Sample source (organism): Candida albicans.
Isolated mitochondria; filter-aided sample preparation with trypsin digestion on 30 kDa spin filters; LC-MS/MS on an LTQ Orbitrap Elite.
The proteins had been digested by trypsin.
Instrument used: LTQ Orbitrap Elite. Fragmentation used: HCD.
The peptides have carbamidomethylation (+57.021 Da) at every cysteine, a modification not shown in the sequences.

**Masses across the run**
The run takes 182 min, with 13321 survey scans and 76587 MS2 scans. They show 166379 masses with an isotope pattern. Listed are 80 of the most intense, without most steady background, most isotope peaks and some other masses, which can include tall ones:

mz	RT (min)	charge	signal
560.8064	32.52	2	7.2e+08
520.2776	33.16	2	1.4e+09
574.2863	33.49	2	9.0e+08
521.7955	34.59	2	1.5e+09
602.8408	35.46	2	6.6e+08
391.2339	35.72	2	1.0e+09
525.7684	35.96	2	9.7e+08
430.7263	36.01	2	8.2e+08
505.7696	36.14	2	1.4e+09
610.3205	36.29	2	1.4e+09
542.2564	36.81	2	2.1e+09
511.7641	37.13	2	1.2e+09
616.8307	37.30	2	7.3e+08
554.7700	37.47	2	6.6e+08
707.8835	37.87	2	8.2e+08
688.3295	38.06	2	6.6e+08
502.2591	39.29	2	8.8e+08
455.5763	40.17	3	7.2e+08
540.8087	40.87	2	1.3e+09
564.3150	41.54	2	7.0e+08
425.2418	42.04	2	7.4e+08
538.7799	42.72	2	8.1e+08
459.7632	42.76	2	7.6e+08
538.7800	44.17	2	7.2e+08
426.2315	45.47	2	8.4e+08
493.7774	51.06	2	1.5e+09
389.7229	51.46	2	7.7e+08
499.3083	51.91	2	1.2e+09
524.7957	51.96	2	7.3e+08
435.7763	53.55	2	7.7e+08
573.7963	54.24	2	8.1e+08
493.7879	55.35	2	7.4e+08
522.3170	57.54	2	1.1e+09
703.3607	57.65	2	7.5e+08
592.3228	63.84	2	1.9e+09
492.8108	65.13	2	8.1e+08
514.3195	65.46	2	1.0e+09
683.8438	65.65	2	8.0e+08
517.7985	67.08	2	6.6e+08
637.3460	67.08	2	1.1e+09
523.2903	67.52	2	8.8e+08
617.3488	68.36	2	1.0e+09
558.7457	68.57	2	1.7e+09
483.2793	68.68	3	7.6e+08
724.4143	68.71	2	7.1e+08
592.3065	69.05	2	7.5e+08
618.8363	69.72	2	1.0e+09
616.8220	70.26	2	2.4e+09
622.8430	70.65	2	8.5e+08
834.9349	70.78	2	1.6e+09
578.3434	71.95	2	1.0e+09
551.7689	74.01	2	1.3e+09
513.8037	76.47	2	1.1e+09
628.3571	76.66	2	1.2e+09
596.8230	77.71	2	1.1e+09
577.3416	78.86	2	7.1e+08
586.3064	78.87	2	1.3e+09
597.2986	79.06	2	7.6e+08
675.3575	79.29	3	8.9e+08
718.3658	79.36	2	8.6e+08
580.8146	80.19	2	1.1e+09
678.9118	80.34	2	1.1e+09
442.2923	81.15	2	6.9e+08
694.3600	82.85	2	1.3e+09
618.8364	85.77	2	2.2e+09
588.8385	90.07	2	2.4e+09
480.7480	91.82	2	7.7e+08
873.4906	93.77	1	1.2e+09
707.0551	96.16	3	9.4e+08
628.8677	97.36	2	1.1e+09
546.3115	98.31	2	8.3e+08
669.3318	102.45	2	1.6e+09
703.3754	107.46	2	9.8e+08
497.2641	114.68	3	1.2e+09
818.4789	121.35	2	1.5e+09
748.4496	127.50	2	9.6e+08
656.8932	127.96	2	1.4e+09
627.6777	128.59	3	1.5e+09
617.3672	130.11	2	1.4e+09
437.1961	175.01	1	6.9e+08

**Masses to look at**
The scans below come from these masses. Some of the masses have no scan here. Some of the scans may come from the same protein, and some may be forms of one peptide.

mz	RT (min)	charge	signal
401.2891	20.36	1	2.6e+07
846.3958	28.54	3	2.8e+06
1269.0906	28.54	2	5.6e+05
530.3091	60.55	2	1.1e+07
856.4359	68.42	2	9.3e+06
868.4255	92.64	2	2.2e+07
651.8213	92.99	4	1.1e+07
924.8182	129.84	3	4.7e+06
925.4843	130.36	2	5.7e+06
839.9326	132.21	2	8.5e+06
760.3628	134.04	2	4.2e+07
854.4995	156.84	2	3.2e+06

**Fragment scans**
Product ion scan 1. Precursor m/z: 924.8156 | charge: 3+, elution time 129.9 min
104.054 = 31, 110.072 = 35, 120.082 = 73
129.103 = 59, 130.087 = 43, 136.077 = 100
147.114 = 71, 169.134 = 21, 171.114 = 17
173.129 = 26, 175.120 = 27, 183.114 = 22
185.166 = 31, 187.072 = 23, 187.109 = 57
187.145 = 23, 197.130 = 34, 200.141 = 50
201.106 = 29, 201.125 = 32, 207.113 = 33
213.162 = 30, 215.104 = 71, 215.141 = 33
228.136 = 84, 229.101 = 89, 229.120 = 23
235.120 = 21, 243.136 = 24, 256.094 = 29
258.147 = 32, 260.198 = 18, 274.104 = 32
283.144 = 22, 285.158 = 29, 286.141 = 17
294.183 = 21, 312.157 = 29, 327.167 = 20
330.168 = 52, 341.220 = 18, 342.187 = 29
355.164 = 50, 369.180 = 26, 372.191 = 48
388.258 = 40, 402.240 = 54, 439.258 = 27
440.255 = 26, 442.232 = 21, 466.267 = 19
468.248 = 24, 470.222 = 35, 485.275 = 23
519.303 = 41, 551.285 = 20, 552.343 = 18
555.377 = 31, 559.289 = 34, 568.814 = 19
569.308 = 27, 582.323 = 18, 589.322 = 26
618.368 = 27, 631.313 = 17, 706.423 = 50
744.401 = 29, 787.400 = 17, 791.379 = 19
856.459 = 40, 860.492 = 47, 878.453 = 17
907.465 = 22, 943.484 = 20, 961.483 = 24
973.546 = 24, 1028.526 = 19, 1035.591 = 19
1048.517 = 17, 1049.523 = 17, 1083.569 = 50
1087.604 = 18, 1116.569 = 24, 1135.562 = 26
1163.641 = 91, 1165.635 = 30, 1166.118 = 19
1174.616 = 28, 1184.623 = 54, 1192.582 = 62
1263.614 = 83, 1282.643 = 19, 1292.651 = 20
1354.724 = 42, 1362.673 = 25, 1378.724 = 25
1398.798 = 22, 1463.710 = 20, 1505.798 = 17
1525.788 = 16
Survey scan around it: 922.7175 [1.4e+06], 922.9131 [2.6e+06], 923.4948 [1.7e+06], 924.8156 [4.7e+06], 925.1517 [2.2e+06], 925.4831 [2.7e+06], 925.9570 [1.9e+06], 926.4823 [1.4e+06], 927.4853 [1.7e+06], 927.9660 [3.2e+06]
Top hit: SGLNIYPHVTQATDTSNIELVMAAVK (prob. 0.90)
What each peak is:
- 147.11: y1
- 388.26: y4
- 519.30: y5
- 618.37: y6
- 860.49: y8
- 258.15: b3
- 372.19: b4
- 485.28: b5
- 129.10: y1-H2O
- 130.09: y1-NH3
- 355.16: b4-NH3
- 468.25: b5-NH3
- 631.31: b6-NH3
- 791.38: b15-NH3^2
- 285.16: internal GLN
- 341.22: internal LNI
- 104.05: immonium M
- 110.07: immonium H
- 136.08: immonium Y

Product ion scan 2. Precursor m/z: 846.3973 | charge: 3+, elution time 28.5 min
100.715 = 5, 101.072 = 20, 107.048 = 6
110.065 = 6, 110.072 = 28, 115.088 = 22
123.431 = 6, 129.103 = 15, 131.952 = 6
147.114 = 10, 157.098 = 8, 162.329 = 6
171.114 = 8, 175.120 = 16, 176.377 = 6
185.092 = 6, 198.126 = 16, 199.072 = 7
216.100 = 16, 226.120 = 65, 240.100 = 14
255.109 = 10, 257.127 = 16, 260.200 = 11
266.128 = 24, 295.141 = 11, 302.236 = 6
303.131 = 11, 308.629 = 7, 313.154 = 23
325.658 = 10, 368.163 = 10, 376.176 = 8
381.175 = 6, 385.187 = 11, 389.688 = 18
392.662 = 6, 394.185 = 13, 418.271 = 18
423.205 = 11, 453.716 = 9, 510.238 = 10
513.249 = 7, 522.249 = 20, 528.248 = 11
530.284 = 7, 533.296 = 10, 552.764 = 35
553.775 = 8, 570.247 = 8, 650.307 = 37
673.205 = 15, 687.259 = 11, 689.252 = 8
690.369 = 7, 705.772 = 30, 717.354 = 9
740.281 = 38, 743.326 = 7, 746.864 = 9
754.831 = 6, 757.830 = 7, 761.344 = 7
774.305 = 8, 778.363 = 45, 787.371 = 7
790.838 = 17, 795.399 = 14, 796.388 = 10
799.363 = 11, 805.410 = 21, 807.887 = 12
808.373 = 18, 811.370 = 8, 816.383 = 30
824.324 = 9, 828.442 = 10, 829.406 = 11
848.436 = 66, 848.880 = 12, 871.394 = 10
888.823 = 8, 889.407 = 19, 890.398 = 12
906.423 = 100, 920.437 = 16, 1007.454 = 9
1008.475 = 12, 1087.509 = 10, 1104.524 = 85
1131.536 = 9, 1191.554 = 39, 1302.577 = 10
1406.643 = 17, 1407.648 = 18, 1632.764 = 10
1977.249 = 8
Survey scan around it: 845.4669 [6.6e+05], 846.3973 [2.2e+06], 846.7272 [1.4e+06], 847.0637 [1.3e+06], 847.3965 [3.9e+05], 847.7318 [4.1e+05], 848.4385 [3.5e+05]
Top hit: HQQQQQQPQSQSPSDSNADGTLK (prob. 0.99)
What each peak is:
- 147.11: y1
- 260.20: y2
- 418.27: y4
- 533.30: y5
- 805.41: y8
- 920.44: y9
- 1104.52: y11
- 552.76: y11^2
- 1191.55: y12
- 1406.64: y14
- 816.38: y16^2
- 1008.48: y19^2
- 266.13: b2
- 394.19: b3
- 522.25: b4
- 650.31: b5
- 325.66: b5^2
- 778.36: b6
- 389.69: b6^2
- 906.42: b7
- 453.72: b7^2
- 1131.54: b9
- 129.10: y1-H2O
- 1087.51: y11-NH3
- 1302.58: y13-NH3
- 376.18: b3-H2O
- 761.34: b6-NH3
- 381.18: b6-NH3^2
- 889.41: b7-NH3
- 157.10: internal SP-CO
- 185.09: internal SP
- 198.13: internal QP-CO
- 216.10: internal QS
- 226.12: internal QP
- 257.13: internal QQ
- 295.14: internal PQS-H2O
- 303.13: internal SQS
- 313.15: internal PQS
- 385.19: internal QQQ
- 513.25: internal QQQQ
- 528.25: internal PQSQS
- 101.07: immonium Q
- 110.07: immonium H
- 1407.65: y14+i

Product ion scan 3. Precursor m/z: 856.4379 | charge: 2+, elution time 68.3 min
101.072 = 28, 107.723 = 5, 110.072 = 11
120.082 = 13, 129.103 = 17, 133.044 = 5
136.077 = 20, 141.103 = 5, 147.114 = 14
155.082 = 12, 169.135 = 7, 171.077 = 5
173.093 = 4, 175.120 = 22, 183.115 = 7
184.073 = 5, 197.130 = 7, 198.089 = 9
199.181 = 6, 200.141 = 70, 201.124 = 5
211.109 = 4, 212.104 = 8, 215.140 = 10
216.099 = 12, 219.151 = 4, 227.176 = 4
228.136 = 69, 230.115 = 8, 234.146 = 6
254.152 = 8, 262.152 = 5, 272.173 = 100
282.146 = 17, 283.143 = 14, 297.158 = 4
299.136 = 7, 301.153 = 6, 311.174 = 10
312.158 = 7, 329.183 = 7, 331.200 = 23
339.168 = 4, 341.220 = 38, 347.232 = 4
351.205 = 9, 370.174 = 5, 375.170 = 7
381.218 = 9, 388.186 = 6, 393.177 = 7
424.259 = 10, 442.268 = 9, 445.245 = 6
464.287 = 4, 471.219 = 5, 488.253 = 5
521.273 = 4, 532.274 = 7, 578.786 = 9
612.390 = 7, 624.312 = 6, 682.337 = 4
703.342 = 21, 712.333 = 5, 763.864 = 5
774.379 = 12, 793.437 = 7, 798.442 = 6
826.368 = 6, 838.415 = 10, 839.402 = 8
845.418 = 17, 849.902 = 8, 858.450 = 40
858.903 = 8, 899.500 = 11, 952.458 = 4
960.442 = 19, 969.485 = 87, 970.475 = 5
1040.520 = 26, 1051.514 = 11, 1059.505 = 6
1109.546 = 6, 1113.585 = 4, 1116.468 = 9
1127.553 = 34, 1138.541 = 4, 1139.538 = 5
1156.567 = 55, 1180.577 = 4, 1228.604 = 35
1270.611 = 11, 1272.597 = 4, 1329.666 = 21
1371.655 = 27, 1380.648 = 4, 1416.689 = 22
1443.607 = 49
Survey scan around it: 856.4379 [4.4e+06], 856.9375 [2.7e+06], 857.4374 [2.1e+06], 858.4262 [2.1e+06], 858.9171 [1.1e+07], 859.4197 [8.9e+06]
Top hit: NLITNPVDAAGNSNPSK (prob. 0.99)
What each peak is:
- 147.11: y1
- 234.15: y2
- 331.20: y3
- 445.25: y4
- 532.27: y5
- 703.34: y7
- 774.38: y8
- 845.42: y9
- 960.44: y10
- 1059.51: y11
- 1156.57: y12
- 578.79: y12^2
- 1270.61: y13
- 1371.66: y14
- 228.14: b2
- 341.22: b3
- 442.27: b4
- 129.10: y1-H2O
- 1139.54: y12-NH3
- 211.11: b2-NH3
- 424.26: b4-H2O
- 200.14: a2
- 299.14: internal SNP
- 311.17: internal NPV
- 312.16: internal PVD
- 329.18: internal ITN

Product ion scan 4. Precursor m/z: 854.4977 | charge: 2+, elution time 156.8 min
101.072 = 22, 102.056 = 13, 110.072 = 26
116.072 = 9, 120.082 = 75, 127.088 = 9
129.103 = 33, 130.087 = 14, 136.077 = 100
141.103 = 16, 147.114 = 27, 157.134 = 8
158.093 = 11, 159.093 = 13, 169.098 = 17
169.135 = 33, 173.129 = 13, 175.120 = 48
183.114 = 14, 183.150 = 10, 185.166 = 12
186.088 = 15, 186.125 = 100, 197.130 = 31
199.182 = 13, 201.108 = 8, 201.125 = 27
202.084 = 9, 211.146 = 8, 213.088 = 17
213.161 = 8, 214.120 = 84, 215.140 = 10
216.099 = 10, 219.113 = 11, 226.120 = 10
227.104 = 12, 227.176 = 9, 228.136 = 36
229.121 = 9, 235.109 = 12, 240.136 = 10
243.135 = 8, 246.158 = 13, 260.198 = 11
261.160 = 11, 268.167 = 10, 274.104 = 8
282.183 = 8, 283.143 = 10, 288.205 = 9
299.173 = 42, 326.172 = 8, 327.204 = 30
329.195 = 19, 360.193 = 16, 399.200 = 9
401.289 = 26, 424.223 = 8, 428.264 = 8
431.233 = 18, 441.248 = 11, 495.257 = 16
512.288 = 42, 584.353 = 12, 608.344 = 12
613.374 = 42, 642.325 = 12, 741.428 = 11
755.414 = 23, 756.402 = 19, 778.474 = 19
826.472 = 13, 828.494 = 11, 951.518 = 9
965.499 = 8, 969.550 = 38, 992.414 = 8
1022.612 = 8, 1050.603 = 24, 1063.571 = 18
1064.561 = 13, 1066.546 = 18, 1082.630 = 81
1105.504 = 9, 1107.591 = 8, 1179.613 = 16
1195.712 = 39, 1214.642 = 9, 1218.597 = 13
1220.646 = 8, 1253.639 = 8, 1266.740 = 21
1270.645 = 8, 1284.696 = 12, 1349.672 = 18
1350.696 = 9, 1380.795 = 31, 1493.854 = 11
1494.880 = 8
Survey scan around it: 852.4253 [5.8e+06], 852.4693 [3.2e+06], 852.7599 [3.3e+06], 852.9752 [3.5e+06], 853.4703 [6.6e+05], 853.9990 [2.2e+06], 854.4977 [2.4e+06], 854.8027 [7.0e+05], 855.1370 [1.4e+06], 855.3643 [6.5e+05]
Top hit: NVINAIIDLQPDLIR with an M+1 precursor (prob. 0.99)
What each peak is:
- 175.12: y1
- 288.21: y2
- 401.29: y3
- 613.37: y5
- 741.43: y6
- 969.55: y8
- 1082.63: y9
- 1195.71: y10
- 1266.74: y11
- 1380.80: y12
- 214.12: b2
- 327.20: b3
- 441.25: b4
- 512.29: b5
- 158.09: y1-NH3
- 424.22: b4-NH3
- 495.26: b5-NH3
- 608.34: b6-NH3
- 186.13: a2
- 299.17: internal INA
- 326.17: internal PDL
- 101.07: immonium Q

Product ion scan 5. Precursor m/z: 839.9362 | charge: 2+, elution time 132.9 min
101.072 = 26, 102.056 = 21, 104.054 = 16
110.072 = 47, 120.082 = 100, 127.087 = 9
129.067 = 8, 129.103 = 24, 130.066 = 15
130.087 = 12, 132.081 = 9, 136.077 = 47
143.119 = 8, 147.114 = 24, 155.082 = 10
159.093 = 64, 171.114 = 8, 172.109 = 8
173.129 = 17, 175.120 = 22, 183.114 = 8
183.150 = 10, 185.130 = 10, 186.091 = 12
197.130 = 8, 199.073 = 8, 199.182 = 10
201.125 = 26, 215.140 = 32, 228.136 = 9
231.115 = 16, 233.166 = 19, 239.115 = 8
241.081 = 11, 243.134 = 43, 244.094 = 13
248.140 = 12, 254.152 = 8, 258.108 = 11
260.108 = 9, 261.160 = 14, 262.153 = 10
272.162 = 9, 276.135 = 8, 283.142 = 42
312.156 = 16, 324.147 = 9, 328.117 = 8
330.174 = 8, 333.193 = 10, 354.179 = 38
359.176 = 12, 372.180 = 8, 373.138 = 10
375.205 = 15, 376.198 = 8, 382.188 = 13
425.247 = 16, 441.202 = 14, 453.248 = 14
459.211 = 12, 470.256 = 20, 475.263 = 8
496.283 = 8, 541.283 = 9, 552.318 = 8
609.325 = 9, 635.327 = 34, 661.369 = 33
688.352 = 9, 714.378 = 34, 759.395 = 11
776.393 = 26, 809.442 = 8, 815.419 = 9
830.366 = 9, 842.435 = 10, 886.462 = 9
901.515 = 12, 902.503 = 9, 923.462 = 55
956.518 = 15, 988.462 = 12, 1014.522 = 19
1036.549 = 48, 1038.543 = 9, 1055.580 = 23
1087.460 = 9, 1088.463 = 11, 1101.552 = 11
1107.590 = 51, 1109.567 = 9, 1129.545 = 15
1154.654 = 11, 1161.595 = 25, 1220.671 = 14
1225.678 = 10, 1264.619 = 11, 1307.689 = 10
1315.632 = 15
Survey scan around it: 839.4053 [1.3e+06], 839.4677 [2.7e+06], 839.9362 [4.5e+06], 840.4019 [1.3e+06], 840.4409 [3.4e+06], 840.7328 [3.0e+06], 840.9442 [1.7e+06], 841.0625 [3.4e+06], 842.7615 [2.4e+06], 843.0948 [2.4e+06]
Top hit: LEESLALFDSVVNSR (prob. 0.90)
What each peak is:
- 175.12: y1
- 262.15: y2
- 376.20: y3
- 475.26: y4
- 661.37: y6
- 776.39: y7
- 923.46: y8
- 1036.55: y9
- 1107.59: y10
- 1220.67: y11
- 1307.69: y12
- 243.13: b2
- 372.18: b3
- 459.21: b4
- 441.20: b4-H2O
- 215.14: a2
- 254.15: internal SLA-H2O
- 272.16: internal SLA
- 102.06: immonium E
- 120.08: immonium F

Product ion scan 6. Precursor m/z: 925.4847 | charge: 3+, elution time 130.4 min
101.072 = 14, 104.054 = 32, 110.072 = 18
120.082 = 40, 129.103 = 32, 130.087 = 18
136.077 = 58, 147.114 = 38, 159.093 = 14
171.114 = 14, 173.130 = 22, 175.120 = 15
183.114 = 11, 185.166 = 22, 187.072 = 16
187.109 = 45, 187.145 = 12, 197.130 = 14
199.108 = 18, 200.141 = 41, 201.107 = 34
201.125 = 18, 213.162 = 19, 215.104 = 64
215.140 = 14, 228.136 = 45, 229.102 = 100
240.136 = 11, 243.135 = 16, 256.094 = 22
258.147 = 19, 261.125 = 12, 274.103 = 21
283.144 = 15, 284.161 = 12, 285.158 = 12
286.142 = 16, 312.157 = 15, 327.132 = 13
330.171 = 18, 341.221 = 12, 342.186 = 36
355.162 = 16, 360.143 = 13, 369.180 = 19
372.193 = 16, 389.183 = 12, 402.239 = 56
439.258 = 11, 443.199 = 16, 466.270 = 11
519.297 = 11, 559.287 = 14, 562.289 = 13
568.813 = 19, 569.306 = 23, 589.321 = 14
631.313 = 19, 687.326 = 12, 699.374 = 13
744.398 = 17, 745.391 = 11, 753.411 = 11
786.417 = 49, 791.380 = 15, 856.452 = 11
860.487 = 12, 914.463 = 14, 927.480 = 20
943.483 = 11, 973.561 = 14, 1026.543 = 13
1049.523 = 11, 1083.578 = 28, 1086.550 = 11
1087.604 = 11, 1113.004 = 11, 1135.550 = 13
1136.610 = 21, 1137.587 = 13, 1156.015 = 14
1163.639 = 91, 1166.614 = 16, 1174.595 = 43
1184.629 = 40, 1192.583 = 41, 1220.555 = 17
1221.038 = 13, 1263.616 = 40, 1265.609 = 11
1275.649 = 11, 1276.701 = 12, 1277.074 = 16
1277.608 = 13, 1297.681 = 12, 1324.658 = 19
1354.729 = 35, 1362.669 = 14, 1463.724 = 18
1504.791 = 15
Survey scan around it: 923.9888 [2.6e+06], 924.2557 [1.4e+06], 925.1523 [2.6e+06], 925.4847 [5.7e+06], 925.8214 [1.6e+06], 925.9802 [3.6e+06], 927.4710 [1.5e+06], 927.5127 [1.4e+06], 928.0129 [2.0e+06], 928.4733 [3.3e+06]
Top hit: SGLNIYPHVTQATDTSNIELVMAAVK with an M+2 precursor (prob. 0.70) or SGLNIYPHVTQATDTSN[Deamidated]IELVMAAVK with an M+1 precursor (prob. 0.05)
Deamidation and a 13C precursor both add about 1 Da.
What each peak is, taking the likeliest candidate:
- 147.11: y1
- 519.30: y5
- 860.49: y8
- 973.56: y9
- 1087.60: y10
- 258.15: b3
- 372.19: b4
- 745.39: b7
- 129.10: y1-H2O
- 130.09: y1-NH3
- 240.14: b3-H2O
- 355.16: b4-NH3
- 631.31: b6-NH3
- 791.38: b15-NH3^2
- 101.07: immonium Q
- 104.05: immonium M
- 110.07: immonium H
- 136.08: immonium Y

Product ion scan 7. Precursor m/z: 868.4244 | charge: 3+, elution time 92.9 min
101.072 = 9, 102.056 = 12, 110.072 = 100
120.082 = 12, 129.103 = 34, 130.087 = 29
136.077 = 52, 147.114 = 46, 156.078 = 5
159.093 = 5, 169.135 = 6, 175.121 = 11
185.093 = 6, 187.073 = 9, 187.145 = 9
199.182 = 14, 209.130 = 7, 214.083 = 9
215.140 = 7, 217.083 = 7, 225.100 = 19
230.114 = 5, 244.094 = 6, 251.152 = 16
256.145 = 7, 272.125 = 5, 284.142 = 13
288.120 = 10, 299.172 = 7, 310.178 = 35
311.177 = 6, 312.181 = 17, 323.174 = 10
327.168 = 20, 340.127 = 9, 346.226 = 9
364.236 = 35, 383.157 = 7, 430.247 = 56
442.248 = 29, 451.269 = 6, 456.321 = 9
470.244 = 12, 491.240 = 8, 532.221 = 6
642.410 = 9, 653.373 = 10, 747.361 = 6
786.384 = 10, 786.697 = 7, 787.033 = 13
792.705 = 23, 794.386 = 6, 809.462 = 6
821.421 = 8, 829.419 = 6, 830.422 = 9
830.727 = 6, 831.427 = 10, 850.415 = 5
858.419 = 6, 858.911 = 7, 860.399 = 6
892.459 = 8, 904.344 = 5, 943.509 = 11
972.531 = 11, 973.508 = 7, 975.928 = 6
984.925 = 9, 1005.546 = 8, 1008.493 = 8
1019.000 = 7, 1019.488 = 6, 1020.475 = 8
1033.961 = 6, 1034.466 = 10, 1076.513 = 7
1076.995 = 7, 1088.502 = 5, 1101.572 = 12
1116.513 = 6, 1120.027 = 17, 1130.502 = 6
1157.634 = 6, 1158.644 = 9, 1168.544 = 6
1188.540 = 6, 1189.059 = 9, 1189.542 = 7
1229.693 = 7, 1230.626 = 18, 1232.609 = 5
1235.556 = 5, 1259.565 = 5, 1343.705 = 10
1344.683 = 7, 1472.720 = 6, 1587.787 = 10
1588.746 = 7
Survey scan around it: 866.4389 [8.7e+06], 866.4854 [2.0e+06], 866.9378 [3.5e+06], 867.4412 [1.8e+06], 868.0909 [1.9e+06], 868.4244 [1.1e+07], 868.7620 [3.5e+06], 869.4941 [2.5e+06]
Top hit: ILHSDGYTQDELEEYRPFVYK with an M+1 precursor (prob. 0.99)
What each peak is:
- 147.11: y1
- 310.18: y2
- 653.37: y5
- 809.46: y6
- 972.53: y7
- 1101.57: y8
- 1230.63: y9
- 1343.71: y10
- 1472.72: y11
- 1587.79: y12
- 794.39: y12^2
- 858.42: y13^2
- 1019.00: y16^2
- 1076.51: y17^2
- 1120.03: y18^2
- 1188.54: y19^2
- 792.71: y19^3
- 364.24: b3
- 451.27: b4
- 786.38: b7
- 1130.50: b10
- 1259.57: b11
- 129.10: y1-H2O
- 130.09: y1-NH3
- 346.23: b3-H2O
- 1088.50: b18-H2O^2
- 199.18: a2
- 225.10: internal HS
- 230.11: internal TQ
- 244.09: internal QD
- 251.15: internal LH
- 340.13: internal HSD
- 101.07: immonium Q
- 102.06: immonium E
- 110.07: immonium H
- 120.08: immonium F
- 136.08: immonium Y

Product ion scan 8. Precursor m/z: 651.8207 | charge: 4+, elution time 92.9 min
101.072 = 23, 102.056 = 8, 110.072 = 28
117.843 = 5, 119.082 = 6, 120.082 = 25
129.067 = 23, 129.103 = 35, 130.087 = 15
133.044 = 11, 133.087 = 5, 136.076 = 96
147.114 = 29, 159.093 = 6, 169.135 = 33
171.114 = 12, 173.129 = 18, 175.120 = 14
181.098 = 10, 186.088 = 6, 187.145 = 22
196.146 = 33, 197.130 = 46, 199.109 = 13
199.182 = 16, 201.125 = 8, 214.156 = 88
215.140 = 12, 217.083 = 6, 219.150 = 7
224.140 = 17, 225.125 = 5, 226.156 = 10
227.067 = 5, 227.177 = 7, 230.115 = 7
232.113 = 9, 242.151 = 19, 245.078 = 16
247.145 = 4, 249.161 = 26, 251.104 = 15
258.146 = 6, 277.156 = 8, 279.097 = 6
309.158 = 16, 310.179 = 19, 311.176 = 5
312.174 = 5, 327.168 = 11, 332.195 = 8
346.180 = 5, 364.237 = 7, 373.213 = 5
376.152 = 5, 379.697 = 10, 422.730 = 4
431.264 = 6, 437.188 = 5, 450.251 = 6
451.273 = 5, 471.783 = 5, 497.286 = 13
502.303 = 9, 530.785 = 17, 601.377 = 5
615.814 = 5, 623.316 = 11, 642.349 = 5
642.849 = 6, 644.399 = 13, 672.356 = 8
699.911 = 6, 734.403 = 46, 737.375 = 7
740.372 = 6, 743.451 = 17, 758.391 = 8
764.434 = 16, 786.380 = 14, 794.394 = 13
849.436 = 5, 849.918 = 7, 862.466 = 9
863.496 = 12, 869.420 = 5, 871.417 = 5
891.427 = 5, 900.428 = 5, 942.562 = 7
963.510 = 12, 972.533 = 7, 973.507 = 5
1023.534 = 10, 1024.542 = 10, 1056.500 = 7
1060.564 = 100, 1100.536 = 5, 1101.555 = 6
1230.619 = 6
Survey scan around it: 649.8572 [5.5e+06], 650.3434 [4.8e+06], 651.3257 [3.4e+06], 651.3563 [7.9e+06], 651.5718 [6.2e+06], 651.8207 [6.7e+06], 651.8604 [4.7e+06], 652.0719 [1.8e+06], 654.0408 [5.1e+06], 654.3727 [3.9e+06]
Top hit: ILHSDGYTQDELEEYRPFVYK with an M+2 precursor (prob. 0.98)
What each peak is:
- 147.11: y1
- 310.18: y2
- 972.53: y7
- 1230.62: y9
- 615.81: y9^2
- 672.36: y10^2
- 794.39: y12^2
- 227.18: b2
- 364.24: b3
- 451.27: b4
- 623.32: b6
- 786.38: b7
- 129.10: y1-H2O
- 130.09: y1-NH3
- 900.43: y14-NH3^2
- 869.42: b8-H2O
- 199.18: a2
- 758.39: a7
- 101.07: immonium Q
- 102.06: immonium E
- 110.07: immonium H
- 120.08: immonium F
- 136.08: immonium Y

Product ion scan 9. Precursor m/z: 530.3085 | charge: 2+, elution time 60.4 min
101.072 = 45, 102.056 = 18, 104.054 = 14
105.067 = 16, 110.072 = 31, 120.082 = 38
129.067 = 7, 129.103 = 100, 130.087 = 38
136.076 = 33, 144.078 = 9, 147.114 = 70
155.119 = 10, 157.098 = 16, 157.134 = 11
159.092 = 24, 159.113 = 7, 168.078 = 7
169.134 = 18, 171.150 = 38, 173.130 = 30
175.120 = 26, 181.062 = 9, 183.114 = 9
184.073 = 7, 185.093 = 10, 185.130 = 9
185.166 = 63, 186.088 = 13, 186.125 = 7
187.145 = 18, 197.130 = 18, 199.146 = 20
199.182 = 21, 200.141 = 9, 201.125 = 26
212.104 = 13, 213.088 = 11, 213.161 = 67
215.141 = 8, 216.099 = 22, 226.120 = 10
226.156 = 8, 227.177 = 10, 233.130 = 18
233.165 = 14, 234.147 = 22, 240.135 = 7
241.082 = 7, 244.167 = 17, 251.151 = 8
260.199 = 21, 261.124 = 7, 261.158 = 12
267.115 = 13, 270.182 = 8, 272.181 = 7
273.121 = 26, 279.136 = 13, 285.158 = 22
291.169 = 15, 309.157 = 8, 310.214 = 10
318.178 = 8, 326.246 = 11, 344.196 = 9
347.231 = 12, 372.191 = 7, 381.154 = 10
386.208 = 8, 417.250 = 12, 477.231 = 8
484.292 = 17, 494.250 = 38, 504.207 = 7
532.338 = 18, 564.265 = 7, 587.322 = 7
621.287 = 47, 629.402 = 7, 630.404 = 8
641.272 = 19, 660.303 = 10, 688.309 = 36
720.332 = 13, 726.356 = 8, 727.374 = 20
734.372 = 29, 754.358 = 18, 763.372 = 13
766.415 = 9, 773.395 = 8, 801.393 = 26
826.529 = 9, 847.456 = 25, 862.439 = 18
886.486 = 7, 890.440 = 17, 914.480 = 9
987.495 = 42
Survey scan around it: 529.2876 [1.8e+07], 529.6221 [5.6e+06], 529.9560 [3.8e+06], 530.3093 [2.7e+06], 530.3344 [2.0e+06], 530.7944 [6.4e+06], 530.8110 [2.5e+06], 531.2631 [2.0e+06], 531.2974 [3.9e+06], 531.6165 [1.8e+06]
Top hit: VLLLGSGESGK (prob. 0.99)
What each peak is:
- 147.11: y1
- 291.17: y3
- 477.23: y5
- 564.27: y6
- 621.29: y7
- 734.37: y8
- 847.46: y9
- 213.16: b2
- 326.25: b3
- 129.10: y1-H2O
- 130.09: y1-NH3
- 186.13: y2-H2O
- 185.17: a2
- 102.06: immonium E
Another precursor seems to contribute: LSQGVLPYNEHLSK [z=3] - b2 201.13, y2 234.15, y3 347.23, b4 386.21, y4 484.29, y6 727.37, y7 890.44, y8 987.50

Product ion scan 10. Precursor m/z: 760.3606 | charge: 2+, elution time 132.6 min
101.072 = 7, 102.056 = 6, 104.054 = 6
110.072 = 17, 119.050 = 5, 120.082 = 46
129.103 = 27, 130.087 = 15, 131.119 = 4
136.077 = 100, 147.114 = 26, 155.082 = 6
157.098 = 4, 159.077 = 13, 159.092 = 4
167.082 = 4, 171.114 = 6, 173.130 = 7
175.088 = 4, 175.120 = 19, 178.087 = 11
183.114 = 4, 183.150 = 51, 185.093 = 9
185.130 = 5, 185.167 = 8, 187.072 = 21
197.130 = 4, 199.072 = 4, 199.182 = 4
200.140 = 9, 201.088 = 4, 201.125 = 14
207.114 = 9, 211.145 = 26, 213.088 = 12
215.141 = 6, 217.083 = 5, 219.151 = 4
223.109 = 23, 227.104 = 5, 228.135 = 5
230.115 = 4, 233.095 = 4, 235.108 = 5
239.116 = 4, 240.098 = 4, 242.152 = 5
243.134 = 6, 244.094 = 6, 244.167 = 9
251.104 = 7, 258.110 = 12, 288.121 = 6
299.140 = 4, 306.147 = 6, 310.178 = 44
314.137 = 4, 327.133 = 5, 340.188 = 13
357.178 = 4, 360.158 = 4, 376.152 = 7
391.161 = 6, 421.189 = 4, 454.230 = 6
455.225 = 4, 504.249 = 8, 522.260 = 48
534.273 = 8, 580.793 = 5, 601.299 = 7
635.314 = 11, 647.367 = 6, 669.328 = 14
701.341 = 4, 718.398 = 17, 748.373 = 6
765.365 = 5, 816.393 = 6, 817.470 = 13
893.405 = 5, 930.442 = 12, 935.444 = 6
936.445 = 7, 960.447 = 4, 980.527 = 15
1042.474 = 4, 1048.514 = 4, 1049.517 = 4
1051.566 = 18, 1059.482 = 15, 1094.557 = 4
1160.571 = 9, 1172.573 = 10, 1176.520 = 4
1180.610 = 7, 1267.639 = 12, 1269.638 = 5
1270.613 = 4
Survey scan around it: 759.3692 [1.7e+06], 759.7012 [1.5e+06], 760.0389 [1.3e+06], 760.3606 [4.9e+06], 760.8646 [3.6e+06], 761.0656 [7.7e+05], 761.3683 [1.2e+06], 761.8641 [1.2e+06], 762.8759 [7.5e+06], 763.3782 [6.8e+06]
Top hit: YSPLENFFPDYK (prob. 0.99)
What each peak is:
- 147.11: y1
- 310.18: y2
- 522.26: y4
- 669.33: y5
- 816.39: y6
- 930.44: y7
- 1059.48: y8
- 1172.57: y9
- 635.31: y10^2
- 251.10: b2
- 129.10: y1-H2O
- 130.09: y1-NH3
- 504.25: y4-H2O
- 233.10: b2-H2O
- 223.11: a2
- 340.19: internal PLE
- 357.18: internal LEN
- 360.16: internal FPD
- 376.15: internal PDY
- 391.16: internal ENF
- 454.23: internal PLEN
- 601.30: internal PLENF
- 748.37: internal PLENFF
- 102.06: immonium E
- 120.08: immonium F
- 136.08: immonium Y

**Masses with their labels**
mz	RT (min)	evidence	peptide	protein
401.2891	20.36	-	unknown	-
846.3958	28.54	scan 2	HQQQQQQPQSQSPSDSNADGTLK	G-protein alpha subunit family protein (A0A8H6C3Q1)
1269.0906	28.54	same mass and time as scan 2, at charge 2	HQQQQQQPQSQSPSDSNADGTLK	G-protein alpha subunit family protein (A0A8H6C3Q1)
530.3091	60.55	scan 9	VLLLGSGESGK	G-protein alpha subunit family protein (A0A8H6C3Q1)
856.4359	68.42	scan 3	NLITNPVDAAGNSNPSK	G-protein alpha subunit family protein (A0A8H6C3Q1)
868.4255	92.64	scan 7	ILHSDGYTQDELEEYRPFVYK with an M+1 precursor	G-protein alpha subunit family protein (A0A8H6C3Q1)
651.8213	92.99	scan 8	ILHSDGYTQDELEEYRPFVYK with an M+2 precursor	G-protein alpha subunit family protein (A0A8H6C3Q1)
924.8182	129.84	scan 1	SGLNIYPHVTQATDTSNIELVMAAVK	G-protein alpha subunit family protein (A0A8H6C3Q1)
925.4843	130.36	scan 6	SGLNIYPHVTQATDTSNIELVMAAVK with an M+2 precursor (uncertain)	G-protein alpha subunit family protein (A0A8H6C3Q1), if the peptide is right
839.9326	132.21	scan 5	LEESLALFDSVVNSR	G-protein alpha subunit family protein (A0A8H6C3Q1)
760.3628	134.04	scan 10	YSPLENFFPDYK	G-protein alpha subunit family protein (A0A8H6C3Q1)
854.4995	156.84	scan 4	NVINAIIDLQPDLIR with an M+1 precursor	G-protein alpha subunit family protein (A0A8H6C3Q1)

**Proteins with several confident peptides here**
- Scans 1, 2, 3, 4, 5, 7, 8, 9 and 10: 8 peptides of G-protein alpha subunit family protein (FOB64_000540, A0A8H6C3Q1). These scans cover residues 55-77, 115-131, 135-145, 154-174, 182-196, 366-380, 403-414 and 436-461 of its 475 residues. Scan 6 may belong here too.